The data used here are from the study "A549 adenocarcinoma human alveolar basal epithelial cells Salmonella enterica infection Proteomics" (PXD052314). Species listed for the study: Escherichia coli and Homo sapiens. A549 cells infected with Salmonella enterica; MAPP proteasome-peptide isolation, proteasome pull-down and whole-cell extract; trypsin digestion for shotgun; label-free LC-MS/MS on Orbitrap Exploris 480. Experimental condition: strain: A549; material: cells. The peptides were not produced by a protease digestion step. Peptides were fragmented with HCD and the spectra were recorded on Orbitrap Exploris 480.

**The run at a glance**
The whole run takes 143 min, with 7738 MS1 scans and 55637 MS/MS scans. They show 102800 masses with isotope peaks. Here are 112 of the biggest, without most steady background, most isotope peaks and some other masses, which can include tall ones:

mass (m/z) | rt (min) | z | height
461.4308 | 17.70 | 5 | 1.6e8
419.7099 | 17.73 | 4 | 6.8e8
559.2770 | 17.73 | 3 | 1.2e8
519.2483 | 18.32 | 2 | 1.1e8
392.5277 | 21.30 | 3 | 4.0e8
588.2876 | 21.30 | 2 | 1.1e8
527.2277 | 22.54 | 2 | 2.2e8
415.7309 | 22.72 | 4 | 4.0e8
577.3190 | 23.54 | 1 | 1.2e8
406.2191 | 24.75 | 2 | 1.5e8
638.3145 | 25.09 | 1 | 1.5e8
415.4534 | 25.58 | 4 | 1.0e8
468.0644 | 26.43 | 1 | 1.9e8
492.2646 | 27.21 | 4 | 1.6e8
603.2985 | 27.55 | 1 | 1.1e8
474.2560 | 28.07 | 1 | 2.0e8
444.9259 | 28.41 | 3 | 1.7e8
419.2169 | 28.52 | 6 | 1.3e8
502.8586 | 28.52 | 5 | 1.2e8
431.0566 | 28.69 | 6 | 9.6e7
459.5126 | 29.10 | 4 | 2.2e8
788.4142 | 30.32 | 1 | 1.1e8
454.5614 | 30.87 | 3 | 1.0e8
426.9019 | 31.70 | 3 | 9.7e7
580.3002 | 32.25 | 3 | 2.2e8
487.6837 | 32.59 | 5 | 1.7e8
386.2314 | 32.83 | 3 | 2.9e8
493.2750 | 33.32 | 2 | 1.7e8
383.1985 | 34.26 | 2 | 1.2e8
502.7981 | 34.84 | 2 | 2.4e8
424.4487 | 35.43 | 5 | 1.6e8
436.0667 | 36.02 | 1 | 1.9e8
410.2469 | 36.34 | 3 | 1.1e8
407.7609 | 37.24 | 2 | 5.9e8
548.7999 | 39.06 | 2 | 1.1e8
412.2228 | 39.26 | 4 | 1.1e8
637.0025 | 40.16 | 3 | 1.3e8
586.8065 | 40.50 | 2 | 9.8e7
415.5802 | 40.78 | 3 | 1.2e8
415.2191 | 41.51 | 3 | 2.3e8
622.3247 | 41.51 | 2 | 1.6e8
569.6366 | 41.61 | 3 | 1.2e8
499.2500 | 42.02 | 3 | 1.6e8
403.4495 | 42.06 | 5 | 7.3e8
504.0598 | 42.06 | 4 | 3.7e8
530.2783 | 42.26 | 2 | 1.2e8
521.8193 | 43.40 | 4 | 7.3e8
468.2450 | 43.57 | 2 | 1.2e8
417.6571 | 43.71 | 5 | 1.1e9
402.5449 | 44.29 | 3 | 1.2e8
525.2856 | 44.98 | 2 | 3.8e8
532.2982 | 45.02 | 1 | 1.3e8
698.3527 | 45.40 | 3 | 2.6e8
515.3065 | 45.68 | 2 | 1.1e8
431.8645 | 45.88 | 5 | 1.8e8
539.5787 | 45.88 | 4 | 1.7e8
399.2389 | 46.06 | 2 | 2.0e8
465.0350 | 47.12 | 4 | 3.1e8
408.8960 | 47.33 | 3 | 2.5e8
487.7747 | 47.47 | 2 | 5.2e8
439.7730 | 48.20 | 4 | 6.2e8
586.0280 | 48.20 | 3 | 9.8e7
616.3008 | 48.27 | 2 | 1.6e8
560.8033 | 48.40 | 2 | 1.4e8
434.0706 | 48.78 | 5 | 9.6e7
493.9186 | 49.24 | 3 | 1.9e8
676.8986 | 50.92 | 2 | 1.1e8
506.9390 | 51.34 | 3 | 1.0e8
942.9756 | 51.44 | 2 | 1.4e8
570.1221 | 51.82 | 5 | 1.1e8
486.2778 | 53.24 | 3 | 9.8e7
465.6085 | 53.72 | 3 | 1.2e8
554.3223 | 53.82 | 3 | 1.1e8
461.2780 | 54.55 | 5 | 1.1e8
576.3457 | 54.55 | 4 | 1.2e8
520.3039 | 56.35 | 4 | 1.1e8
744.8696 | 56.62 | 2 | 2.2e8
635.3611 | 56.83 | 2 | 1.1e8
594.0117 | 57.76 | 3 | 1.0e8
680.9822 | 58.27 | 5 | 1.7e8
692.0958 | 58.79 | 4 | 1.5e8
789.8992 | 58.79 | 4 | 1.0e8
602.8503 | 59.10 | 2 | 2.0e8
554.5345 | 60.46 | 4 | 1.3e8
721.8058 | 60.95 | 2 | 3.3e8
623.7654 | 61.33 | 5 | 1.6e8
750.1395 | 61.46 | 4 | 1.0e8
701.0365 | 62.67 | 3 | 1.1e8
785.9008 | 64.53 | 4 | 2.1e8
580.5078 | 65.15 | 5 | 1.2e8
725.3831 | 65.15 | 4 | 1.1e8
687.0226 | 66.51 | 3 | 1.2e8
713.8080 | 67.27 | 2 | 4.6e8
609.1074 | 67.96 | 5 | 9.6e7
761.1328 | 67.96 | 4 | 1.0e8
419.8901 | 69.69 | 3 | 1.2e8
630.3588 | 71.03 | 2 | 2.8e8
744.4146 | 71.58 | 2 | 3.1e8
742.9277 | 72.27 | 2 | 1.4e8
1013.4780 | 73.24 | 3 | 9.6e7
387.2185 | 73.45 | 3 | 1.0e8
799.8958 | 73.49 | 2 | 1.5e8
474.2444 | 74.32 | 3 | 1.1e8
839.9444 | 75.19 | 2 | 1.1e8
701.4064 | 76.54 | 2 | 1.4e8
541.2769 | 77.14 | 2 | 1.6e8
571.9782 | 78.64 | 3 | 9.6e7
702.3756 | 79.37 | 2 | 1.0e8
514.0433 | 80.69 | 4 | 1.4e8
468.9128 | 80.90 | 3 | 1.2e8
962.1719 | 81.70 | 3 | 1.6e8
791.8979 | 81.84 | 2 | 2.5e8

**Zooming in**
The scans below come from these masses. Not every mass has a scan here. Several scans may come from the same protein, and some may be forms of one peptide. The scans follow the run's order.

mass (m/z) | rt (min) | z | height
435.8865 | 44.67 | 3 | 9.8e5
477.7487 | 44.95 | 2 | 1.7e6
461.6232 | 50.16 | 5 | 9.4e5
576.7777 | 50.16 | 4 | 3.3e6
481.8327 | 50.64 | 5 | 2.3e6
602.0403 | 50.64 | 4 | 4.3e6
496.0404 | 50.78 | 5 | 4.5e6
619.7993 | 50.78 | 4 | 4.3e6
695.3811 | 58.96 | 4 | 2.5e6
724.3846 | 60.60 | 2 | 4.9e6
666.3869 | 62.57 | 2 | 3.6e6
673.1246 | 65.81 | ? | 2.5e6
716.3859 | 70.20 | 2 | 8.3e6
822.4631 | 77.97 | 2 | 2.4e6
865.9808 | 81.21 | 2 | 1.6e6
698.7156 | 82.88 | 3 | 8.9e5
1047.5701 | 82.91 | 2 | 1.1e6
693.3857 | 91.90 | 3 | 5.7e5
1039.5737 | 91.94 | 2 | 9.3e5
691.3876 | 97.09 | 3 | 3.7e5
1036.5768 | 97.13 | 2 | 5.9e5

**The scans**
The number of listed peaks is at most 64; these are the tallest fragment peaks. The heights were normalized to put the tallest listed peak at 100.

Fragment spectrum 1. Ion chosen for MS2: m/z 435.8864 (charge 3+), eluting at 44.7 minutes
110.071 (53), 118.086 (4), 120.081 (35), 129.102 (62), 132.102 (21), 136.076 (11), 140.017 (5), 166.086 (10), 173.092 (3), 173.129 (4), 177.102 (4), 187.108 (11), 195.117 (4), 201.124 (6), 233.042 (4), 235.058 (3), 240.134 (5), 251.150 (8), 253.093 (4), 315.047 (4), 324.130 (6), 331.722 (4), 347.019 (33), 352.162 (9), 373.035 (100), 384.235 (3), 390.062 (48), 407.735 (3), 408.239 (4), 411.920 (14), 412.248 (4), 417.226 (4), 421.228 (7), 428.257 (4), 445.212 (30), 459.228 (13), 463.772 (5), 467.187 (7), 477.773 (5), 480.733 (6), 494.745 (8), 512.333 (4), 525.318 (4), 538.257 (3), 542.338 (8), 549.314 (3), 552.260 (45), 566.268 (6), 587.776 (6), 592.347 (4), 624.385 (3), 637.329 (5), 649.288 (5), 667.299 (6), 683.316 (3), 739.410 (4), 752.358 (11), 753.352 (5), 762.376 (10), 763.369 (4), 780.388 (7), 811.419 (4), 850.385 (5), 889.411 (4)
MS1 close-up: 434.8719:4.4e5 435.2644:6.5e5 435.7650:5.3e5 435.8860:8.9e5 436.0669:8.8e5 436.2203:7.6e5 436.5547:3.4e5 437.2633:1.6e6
Matched peaks:
y1 +I	132.102
b3 +DVH	352.162
b4 +D	467.187
b6 +VT	667.299
b7 +L	780.388
b8(2+) +H	459.228
b9(2+) +A	494.745
b10(2+) +D	552.260
b11(2+) +A	587.776
b6-H2O	649.288
b7-H2O	762.376
a2	187.108
internal HAD	324.130
imm(H)	110.071
Plausible peptides:
#1 DVHDVTLHADAI - 0.99

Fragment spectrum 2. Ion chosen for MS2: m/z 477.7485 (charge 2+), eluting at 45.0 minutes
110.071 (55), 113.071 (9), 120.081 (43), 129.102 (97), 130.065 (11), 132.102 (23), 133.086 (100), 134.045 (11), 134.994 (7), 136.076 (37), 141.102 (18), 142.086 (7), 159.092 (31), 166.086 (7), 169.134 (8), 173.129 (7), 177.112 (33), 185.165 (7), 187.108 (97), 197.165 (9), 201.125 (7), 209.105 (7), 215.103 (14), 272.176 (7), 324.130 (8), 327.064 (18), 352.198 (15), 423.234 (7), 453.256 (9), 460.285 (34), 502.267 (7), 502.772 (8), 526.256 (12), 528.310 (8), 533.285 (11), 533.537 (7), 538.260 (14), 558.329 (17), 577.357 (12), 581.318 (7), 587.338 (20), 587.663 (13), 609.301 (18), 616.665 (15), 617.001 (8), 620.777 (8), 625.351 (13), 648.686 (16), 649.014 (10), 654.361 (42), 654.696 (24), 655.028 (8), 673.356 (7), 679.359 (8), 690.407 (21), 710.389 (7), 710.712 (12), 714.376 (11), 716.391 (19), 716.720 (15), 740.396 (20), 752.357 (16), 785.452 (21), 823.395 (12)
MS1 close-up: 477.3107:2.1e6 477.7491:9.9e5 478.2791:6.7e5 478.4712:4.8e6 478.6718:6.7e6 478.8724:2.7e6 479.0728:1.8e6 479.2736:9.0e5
Matched peaks:
y1 +I	132.102
y7	740.396
b2 +DV	215.103
b7	752.357
b8 +A	823.395
a2	187.108
internal HAD	324.130
internal TLH	352.198
internal TLHA	423.234
imm(H)	110.071
Plausible peptides:
#1 DVTLHADAI - 0.95

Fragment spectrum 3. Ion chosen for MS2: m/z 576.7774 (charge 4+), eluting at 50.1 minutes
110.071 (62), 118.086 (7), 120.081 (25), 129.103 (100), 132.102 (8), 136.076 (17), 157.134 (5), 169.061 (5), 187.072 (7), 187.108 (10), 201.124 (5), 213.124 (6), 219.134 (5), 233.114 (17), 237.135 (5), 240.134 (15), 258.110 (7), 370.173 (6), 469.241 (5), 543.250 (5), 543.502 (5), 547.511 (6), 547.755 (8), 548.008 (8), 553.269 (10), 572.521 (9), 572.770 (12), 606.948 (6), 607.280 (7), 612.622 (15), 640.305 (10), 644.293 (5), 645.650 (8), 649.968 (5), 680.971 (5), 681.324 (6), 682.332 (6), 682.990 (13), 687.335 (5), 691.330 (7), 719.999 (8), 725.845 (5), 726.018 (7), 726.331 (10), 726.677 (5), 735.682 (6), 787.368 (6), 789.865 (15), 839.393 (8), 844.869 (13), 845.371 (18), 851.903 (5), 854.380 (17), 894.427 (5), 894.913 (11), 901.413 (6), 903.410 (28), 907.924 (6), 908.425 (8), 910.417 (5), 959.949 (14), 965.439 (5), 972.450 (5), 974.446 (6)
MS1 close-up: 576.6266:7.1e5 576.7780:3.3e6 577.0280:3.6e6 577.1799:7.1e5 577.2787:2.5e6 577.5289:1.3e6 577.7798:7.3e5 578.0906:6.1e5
Matched peaks:
y1 +V	118.086
y2 +D	233.114
y3 +H	370.173
y4 +V	469.241
y14(2+)	851.903
y15(2+) +C	903.410
y16(2+) +L	959.949
y16(3+)	640.305
y18(3+) +GA	682.990
b16(3+)	612.622
b17(3+) +V	645.650
b18(3+) +H	691.330
b2-H2O	240.134
precursor-NH3(4+)	572.521
internal EGA	258.110
imm(H)	110.071
imm(F)	120.081
precursor-NH3(4+) M+1	572.770
Plausible peptides:
#1 KEGALCEENMRGVRFDVHDV - 0.90

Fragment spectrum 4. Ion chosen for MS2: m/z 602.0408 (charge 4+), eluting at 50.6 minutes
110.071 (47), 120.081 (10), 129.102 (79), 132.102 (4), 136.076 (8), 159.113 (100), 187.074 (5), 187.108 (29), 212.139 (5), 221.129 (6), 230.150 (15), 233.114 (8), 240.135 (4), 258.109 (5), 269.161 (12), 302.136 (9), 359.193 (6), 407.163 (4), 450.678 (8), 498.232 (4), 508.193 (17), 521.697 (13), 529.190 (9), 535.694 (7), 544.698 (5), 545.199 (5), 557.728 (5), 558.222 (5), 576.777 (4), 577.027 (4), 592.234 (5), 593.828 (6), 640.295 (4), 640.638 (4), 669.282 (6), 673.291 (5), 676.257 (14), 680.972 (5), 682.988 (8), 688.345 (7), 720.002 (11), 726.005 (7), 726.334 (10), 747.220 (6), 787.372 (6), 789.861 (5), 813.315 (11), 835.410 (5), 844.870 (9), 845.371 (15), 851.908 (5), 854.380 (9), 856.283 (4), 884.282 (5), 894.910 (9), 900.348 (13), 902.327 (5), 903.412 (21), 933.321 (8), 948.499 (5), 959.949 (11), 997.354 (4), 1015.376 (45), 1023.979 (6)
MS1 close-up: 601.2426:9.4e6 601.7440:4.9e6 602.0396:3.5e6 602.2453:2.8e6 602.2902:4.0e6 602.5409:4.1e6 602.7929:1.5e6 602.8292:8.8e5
Relative to scan 3, the neutral mass is about 101.05 Da heavier. Recurring here: scan 3's y2, y14(2+), y15(2+), y16(2+) and y18(3+).
Matched peaks:
y2 +DV	233.114
y14(2+)	851.908
y15(2+) +C	903.412
y16(2+) +L	959.949
y18(2+) +GA	1023.979
y18(3+)	682.988
y19(3+) +E	726.005
y20(4+) +K	576.777
b2 +TK	230.150
b3 +E	359.193
b2-H2O	212.139
internal EGA	258.109
imm(H)	110.071
imm(F)	120.081
y20(4+) M+1	577.027
y19(3+) M+1	726.334
Plausible peptides:
#1 TKEGALCEENMRGVRFDVHDV - 0.90

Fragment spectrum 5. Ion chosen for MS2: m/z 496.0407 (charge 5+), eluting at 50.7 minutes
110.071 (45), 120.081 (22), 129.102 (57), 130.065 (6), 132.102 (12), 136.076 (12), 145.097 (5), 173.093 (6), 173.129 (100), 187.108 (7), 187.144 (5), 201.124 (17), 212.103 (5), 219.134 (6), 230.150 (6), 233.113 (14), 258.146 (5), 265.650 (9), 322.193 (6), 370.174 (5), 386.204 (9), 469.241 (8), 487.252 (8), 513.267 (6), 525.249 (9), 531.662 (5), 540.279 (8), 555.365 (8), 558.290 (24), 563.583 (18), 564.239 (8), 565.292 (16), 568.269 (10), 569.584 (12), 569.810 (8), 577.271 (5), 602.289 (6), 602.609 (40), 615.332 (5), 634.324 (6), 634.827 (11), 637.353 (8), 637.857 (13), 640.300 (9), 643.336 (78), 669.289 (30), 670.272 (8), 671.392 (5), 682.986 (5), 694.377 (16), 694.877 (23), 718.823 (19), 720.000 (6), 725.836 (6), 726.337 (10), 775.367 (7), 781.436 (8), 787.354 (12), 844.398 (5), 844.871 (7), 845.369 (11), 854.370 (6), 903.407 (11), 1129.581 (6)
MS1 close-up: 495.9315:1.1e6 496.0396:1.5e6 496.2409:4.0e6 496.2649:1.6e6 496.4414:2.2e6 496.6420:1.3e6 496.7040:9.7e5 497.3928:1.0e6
Against scan 3, this peptide measures about 172.09 Da heavier. Recurring here: scan 3's y2, y3, y4, y16(3+) and y18(3+).
Matched peaks:
y2 +DV	233.113
y3 +H	370.174
y4 +V	469.241
y13(3+)	525.249
y14(3+) +E	568.269
y15(3+) +C	602.609
y16(3+) +L	640.300
y18(3+) +GA	682.986
b2 +AT	173.093
b5 +KEG	487.252
b6 +A	558.290
b9 +LCE	903.407
y9-H2O(2+)	513.267
b6-H2O	540.279
a2	145.097
internal KEGA	386.204
imm(H)	110.071
imm(F)	120.081
Plausible peptides:
#1 ATKEGALCEENMRGVRFDVHDV - 0.90

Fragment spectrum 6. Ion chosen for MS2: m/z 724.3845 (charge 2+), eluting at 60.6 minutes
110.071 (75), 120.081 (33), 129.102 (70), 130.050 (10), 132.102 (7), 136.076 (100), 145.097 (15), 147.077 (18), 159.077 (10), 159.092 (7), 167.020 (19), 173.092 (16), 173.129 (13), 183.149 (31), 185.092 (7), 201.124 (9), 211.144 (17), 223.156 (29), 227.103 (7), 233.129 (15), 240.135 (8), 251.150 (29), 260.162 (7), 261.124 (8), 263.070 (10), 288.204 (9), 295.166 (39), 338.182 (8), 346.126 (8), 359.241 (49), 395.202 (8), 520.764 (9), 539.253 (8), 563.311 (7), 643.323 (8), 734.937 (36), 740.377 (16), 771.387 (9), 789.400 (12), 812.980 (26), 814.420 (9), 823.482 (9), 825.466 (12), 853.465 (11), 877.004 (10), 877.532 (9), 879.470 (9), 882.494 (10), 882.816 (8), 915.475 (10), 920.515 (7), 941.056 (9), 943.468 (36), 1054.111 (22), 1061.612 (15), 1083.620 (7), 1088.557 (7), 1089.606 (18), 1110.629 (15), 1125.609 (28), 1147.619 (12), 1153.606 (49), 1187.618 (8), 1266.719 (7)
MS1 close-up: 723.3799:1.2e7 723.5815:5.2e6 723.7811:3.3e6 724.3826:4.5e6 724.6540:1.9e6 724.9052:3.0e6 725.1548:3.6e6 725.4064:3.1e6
Matched peaks:
y1 +L	132.102
y2 +Y	295.166
y9	1147.619
b2 +TA	173.092
b7	814.420
b8 +E	943.468
b9(2+) +P	520.764
b10 +I	1153.606
y9-CH4SO	1083.620
b8-CH4SO	879.470
b10-CH4SO	1089.606
a2	145.097
a8	915.475
a10	1125.609
internal PRLM(ox)E	643.323
internal PRLM(ox)EP	740.377
imm(Y)	136.076
Plausible peptides:
#1 TAQPRLM(ox)EPIYL - 0.98

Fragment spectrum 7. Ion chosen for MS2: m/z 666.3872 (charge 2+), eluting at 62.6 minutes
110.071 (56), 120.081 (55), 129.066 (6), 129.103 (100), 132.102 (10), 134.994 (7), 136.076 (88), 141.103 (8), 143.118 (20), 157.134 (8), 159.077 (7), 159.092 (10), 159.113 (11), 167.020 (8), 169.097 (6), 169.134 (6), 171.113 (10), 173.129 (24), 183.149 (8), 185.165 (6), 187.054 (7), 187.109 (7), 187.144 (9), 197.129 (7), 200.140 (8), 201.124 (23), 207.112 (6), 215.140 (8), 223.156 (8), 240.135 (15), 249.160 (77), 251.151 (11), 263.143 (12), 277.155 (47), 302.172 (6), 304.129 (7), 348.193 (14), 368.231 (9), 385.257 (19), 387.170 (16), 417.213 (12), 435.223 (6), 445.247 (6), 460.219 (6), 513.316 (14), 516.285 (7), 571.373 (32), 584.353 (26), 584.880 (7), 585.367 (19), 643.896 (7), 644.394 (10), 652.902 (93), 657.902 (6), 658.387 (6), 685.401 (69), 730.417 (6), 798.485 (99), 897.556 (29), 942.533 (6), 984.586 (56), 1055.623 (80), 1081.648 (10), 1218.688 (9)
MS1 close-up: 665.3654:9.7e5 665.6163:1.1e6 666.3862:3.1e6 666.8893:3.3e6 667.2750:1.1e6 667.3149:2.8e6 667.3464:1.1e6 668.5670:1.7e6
Matched peaks:
y1 +L	132.102
y3 +PR	385.257
y4 +Q	513.316
y5 +A	584.353
y6 +T	685.401
y7 +L	798.485
y8 +V	897.556
y9 +S	984.586
y10 +A	1055.623
y11 +Y	1218.688
b2 +LY	277.155
b3 +A	348.193
b4 +S	435.223
y3-NH3	368.231
b4-H2O	417.213
b5-H2O	516.285
b7-H2O	730.417
a2	249.160
internal AS	159.077
internal SV-CO	159.113
internal SV-H2O	169.097
internal SV	187.109
internal LT-CO	187.144
internal LT-H2O	197.129
internal LT	215.140
imm(Y)	136.076
Plausible peptides:
#1 LYASVLTAQPRL - 0.99

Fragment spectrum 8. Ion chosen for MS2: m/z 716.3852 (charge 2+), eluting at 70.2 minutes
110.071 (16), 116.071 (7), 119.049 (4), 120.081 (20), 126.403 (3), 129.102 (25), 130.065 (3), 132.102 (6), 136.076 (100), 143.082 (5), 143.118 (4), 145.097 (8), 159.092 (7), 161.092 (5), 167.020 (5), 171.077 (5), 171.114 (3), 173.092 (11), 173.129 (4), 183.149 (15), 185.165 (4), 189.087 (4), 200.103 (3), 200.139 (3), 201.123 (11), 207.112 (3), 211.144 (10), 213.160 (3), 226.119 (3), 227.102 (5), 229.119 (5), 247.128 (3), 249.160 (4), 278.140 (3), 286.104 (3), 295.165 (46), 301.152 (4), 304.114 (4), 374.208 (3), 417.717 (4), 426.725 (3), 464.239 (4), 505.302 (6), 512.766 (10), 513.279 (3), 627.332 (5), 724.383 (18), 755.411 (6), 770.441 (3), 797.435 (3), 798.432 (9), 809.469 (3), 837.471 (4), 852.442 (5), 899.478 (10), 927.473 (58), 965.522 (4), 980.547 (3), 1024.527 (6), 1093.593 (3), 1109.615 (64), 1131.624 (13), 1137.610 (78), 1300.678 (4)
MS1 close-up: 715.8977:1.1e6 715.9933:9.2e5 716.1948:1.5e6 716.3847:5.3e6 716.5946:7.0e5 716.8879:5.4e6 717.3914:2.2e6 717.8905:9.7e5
Relative to scan 6, the neutral mass is about 16.00 Da lighter. Shared peaks include that scan's b2, y1 and y2. Shifted by that mass, divided by the ion's charge: that scan's b7 to 798.432, b8 to 927.473, b9(2+) to 512.766, b10 to 1137.610, y9 to 1131.624.
Matched peaks:
y1 +L	132.102
y2 +Y	295.165
y4 +PI	505.302
y9	1131.624
b2 +TA	173.092
b3 +Q	301.152
b7	798.432
b8 +E	927.473
b8(2+)	464.239
b9 +P	1024.527
b9(2+)	512.766
b10 +I	1137.610
b11 +Y	1300.678
a2	145.097
a8	899.478
a10	1109.615
internal PI-CO	183.149
internal AQ	200.103
internal PI	211.144
internal QP	226.119
internal EP	227.102
internal PIY	374.208
internal PRLME	627.332
internal PRLMEP	724.383
imm(Y)	136.076
Plausible peptides:
#1 TAQPRLMEPIYL - 0.95

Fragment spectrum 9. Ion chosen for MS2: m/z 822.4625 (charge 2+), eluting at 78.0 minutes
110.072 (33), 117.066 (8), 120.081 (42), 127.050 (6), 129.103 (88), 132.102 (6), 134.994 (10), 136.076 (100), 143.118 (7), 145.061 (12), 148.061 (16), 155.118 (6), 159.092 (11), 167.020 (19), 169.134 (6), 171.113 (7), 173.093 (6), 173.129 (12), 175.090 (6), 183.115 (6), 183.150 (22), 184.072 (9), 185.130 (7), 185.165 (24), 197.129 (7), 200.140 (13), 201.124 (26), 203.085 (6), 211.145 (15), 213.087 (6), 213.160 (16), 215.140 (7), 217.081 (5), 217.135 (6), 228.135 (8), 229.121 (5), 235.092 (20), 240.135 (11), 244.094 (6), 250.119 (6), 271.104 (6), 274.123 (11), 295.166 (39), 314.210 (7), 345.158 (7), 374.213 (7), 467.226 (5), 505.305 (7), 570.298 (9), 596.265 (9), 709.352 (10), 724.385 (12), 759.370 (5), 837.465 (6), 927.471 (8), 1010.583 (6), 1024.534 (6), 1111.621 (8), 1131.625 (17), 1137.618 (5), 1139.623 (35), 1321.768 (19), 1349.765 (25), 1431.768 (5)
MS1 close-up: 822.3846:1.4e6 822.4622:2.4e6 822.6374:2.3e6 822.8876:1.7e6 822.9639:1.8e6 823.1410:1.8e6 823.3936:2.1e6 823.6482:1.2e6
Relative to scan 8, this peptide measures about 212.15 Da heavier. The peaks in common include that scan's y1, y2, y4 and y9. Shifted by that mass: that scan's b7 to 1010.583 (b9 here), b8 to 1139.623 (b10 here), b10 to 1349.765 (b12 here).
Matched peaks:
y1 +L	132.102
y2 +Y	295.166
y4 +PI	505.305
y9	1131.625
y12 +TAQ	1431.768
b2 +VL	213.160
b3 +T	314.210
b9	1010.583
b10 +E	1139.623
b12 +PI	1349.765
a2	185.165
a12	1321.768
internal PRLMEP	724.385
imm(Y)	136.076
Plausible peptides:
#1 VLTAQPRLMEPIYL - 0.99

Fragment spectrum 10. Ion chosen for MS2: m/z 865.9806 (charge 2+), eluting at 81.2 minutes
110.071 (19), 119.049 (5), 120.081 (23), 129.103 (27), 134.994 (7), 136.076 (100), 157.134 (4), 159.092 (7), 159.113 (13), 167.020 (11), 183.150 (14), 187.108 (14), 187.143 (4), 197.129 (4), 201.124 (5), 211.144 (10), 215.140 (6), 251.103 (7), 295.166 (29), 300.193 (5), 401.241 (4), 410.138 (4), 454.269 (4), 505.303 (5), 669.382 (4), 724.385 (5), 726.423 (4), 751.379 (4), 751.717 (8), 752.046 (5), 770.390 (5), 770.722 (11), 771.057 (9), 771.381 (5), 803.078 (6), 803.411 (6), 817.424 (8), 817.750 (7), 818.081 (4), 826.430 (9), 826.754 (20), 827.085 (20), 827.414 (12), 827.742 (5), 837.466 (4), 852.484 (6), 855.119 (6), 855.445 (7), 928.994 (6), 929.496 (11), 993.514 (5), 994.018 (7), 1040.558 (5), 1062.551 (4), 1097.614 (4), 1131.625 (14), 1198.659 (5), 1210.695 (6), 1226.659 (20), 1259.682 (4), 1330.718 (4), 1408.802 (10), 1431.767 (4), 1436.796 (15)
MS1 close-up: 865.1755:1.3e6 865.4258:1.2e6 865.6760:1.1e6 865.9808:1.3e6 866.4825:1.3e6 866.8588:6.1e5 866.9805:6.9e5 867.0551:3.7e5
Against scan 9, the neutral mass is about 87.04 Da heavier. The peaks in common include that scan's y2, y4, y9 and y12. Shifted by that mass: scan 9's b2 to 300.193 (b3 here), b3 to 401.241 (b4 here), b9 to 1097.614 (b10 here), b10 to 1226.659 (b11 here), b12 to 1436.796 (b13 here).
Matched peaks:
y2 +YL	295.166
y4 +PI	505.303
y9	1131.625
y10 +Q	1259.682
y11 +A	1330.718
y12 +T	1431.767
b2 +SV	187.108
b3 +L	300.193
b4 +T	401.241
b10	1097.614
b11 +E	1226.659
b13 +PI	1436.796
b5-H2O	454.269
a2	159.113
a11	1198.659
a13	1408.802
internal PRLMEP	724.385
imm(Y)	136.076
Plausible peptides:
#1 SVLTAQPRLMEPIYL - 0.99

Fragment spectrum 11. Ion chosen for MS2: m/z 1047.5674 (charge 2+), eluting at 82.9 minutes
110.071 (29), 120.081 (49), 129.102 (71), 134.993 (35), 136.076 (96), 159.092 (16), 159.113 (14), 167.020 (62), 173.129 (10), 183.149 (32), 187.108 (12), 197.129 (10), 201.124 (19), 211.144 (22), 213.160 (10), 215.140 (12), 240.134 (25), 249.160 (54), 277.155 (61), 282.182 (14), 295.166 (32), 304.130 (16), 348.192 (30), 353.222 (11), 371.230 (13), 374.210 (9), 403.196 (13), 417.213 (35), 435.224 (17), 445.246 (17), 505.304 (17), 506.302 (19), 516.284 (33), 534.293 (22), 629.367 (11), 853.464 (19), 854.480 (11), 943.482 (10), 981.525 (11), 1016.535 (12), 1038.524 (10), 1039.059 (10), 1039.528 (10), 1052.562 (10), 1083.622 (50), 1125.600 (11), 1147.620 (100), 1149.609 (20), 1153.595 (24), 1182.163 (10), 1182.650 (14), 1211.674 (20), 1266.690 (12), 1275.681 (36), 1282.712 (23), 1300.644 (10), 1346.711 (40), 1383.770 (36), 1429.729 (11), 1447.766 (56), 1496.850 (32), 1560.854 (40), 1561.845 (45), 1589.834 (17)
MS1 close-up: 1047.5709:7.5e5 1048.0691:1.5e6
Compared with scan 6, the neutral mass is about 646.37 Da heavier. Shared peaks include scan 6's y2 and y9. Moved by the same mass: scan 6's b8 to 1589.834 (b14 here).
Matched peaks:
y2 +YL	295.166
y4 +PI	505.304
y9	1147.620
y10 +Q	1275.681
y11 +A	1346.711
y12 +T	1447.766
y13 +L	1560.854
b2 +LY	277.155
b3 +A	348.192
b4 +S	435.224
b5 +V	534.293
b14	1589.834
y9-CH4SO	1083.622
y10-CH4SO	1211.674
y11-CH4SO	1282.712
y12-CH4SO	1383.770
y13-CH4SO	1496.850
b4-H2O	417.213
b5-H2O	516.284
b6-H2O	629.367
a2	249.160
a5	506.302
a14	1561.845
precursor-NH3(2+)	1039.059
internal SV-CO	159.113
internal PI-CO	183.149
internal SV	187.108
internal LT-H2O	197.129
internal PI	211.144
internal VL	213.160
internal LT	215.140
internal ASVL	371.230
internal PIY	374.210
imm(Y)	136.076
Plausible peptides:
#1 LYASVLTAQPRLM(ox)EPIYL - 0.99

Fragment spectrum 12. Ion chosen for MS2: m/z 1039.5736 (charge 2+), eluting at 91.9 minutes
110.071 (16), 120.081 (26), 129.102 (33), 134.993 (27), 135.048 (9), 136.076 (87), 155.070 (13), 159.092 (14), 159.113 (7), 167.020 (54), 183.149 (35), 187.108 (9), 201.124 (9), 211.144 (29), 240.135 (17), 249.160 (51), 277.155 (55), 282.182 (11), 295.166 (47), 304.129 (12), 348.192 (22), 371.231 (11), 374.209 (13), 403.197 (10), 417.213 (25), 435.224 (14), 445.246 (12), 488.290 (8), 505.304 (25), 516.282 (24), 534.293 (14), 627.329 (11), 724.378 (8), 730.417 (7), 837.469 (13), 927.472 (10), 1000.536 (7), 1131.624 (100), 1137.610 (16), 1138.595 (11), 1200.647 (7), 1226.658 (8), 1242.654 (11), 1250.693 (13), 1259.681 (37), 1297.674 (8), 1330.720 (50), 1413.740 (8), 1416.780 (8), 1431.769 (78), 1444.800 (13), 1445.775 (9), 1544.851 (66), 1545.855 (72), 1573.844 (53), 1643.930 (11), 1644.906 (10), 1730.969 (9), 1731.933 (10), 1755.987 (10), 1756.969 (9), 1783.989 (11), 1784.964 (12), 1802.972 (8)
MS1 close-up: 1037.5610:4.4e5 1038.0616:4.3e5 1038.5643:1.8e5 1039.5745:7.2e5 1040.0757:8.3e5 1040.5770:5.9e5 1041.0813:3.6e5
Relative to scan 11, this peptide measures about 15.99 Da lighter. The peaks in common include scan 11's b2, b3, b4, b5, y2 and y4. Moved by the same mass: scan 11's b14 to 1573.844, y9 to 1131.624, y10 to 1259.681, y11 to 1330.720, y12 to 1431.769.
Matched peaks:
y2 +YL	295.166
y4 +PI	505.304
y9	1131.624
y10 +Q	1259.681
y11 +A	1330.720
y12 +T	1431.769
y13 +L	1544.851
y14 +V	1643.930
y15 +S	1730.969
b2 +LY	277.155
b3 +A	348.192
b4 +S	435.224
b5 +V	534.293
b13	1444.800
b14 +E	1573.844
b16 +PI	1783.989
y10-NH3	1242.654
y16-NH3	1784.964
b4-H2O	417.213
b5-H2O	516.282
b7-H2O	730.417
a2	249.160
a14	1545.855
a16	1755.987
internal SV-CO	159.113
internal PI-CO	183.149
internal SV	187.108
internal PI	211.144
internal ASVL	371.231
internal PIY	374.209
internal PRLME	627.329
internal PRLMEP	724.378
imm(Y)	136.076
Plausible peptides:
#1 LYASVLTAQPRLMEPIYL - 0.99

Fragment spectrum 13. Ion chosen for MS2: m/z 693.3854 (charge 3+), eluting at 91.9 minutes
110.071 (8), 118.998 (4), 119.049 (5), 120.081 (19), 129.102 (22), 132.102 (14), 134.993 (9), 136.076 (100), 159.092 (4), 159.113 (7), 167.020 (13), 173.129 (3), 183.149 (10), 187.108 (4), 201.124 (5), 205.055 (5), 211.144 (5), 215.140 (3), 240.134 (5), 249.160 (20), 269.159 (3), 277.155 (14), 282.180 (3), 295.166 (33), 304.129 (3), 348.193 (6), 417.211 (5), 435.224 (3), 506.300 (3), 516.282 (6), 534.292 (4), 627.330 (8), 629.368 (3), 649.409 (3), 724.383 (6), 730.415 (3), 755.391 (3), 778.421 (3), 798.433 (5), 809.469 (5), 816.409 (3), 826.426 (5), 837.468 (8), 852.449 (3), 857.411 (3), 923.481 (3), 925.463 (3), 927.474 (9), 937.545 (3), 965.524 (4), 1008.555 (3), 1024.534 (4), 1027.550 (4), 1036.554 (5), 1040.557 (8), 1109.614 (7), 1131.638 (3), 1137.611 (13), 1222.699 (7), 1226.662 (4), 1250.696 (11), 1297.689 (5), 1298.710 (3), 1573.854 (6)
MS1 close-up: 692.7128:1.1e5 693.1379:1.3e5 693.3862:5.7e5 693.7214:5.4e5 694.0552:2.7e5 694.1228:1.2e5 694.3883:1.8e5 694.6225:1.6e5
The same neutral mass as scan 12, at another charge and at about the same time. The peaks in common include scan 12's b2, b3, b4, b5, b14 and y2.
Matched peaks:
y1 +L	132.102
y2 +Y	295.166
b2 +LY	277.155
b3 +A	348.193
b4 +S	435.224
b5 +V	534.292
b14	1573.854
b4-H2O	417.211
b5-H2O	516.282
b6-H2O	629.368
b7-H2O	730.415
b10-NH3	1027.550
b14-H2O(2+)	778.421
a2	249.160
a5	506.300
internal SV-CO	159.113
internal PI-CO	183.149
internal SV	187.108
internal PI	211.144
internal LT	215.140
internal PRLME	627.330
internal PRLMEP	724.383
imm(Y)	136.076
Plausible peptides:
#1 LYASVLTAQPRLMEPIYL - 0.90

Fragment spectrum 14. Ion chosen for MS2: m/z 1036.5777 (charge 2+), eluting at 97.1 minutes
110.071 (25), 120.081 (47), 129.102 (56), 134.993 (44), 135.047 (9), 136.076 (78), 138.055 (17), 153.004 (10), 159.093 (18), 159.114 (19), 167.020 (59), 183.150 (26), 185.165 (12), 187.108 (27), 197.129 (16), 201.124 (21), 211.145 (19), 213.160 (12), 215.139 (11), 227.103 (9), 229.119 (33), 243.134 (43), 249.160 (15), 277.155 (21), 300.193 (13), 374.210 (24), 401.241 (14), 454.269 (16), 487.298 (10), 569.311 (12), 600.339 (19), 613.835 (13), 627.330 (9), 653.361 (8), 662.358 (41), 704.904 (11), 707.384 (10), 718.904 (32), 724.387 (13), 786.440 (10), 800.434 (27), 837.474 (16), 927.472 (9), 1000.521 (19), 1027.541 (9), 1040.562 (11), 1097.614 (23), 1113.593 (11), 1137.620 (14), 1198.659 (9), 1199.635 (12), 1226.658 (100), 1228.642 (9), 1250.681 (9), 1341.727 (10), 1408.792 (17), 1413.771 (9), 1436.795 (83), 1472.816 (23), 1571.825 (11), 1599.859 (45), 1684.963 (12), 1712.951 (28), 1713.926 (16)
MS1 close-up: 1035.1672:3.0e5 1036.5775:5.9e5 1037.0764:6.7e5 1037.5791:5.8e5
Compared with scan 10, this peptide measures about 341.19 Da heavier. Shared peaks include scan 10's b2, b3, b4, b10, b11 and b13. Moved by the same mass: scan 10's y9 to 1472.816 (y12 here).
Matched peaks:
y12	1472.816
b2 +SV	187.108
b3 +L	300.193
b4 +T	401.241
b6 +AQ	600.339
b10	1097.614
b11 +E	1226.658
b11(2+)	613.835
b12(2+) +P	662.358
b13 +I	1436.795
b13(2+)	718.904
b14 +Y	1599.859
b14(2+)	800.434
b15 +L	1712.951
y2-H2O	243.134
b5-H2O	454.269
b12-H2O(2+)	653.361
a2	159.114
a11	1198.659
a13	1408.792
internal PI-CO	183.150
internal VL-CO	185.165
internal LT-H2O	197.129
internal VE-CO	201.124
internal PI	211.145
internal VL	213.160
internal LT	215.139
internal EP	227.103
internal VE	229.119
internal IY-CO	249.160
internal IY	277.155
internal PIY	374.210
internal PRLME	627.330
internal PRLMEP	724.387
imm(Y)	136.076
Plausible peptides:
#1 SVLTAQPRLMEPIYLVEI - 0.99

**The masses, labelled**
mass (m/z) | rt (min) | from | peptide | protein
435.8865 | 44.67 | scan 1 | DVHDVTLHADAI | EEF2
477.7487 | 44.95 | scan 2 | DVTLHADAI | EEF2
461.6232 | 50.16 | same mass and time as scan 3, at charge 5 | KEGALCEENMRGVRFDVHDV | EEF2
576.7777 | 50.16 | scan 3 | KEGALCEENMRGVRFDVHDV | EEF2
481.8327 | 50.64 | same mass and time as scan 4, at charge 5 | TKEGALCEENMRGVRFDVHDV | EEF2
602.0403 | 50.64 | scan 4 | TKEGALCEENMRGVRFDVHDV | EEF2
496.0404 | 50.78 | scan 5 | ATKEGALCEENMRGVRFDVHDV | EEF2
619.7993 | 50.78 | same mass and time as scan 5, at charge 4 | ATKEGALCEENMRGVRFDVHDV | EEF2
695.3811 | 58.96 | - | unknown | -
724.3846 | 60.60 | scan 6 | TAQPRLM(ox)EPIYL | EEF2
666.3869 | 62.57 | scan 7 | LYASVLTAQPRL | EEF2
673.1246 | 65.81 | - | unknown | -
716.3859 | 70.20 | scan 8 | TAQPRLMEPIYL | EEF2
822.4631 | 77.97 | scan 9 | VLTAQPRLMEPIYL | EEF2
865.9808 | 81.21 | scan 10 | SVLTAQPRLMEPIYL | EEF2
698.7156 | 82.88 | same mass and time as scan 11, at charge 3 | LYASVLTAQPRLM(ox)EPIYL | EEF2
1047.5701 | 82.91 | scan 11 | LYASVLTAQPRLM(ox)EPIYL | EEF2
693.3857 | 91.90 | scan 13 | LYASVLTAQPRLMEPIYL | EEF2
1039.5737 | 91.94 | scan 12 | LYASVLTAQPRLMEPIYL | EEF2
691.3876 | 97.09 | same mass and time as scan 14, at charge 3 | SVLTAQPRLMEPIYLVEI | EEF2
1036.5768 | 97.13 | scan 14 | SVLTAQPRLMEPIYLVEI | EEF2

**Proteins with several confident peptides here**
- Scans 1, 2, 3, 4, 5, 6, 7, 8, 9, 10, 11, 12, 13 and 14: 11 peptides of Elongation factor 2 (EEF2, P13639). These scans cover residues 686-714 and 729-749 of its 858 residues.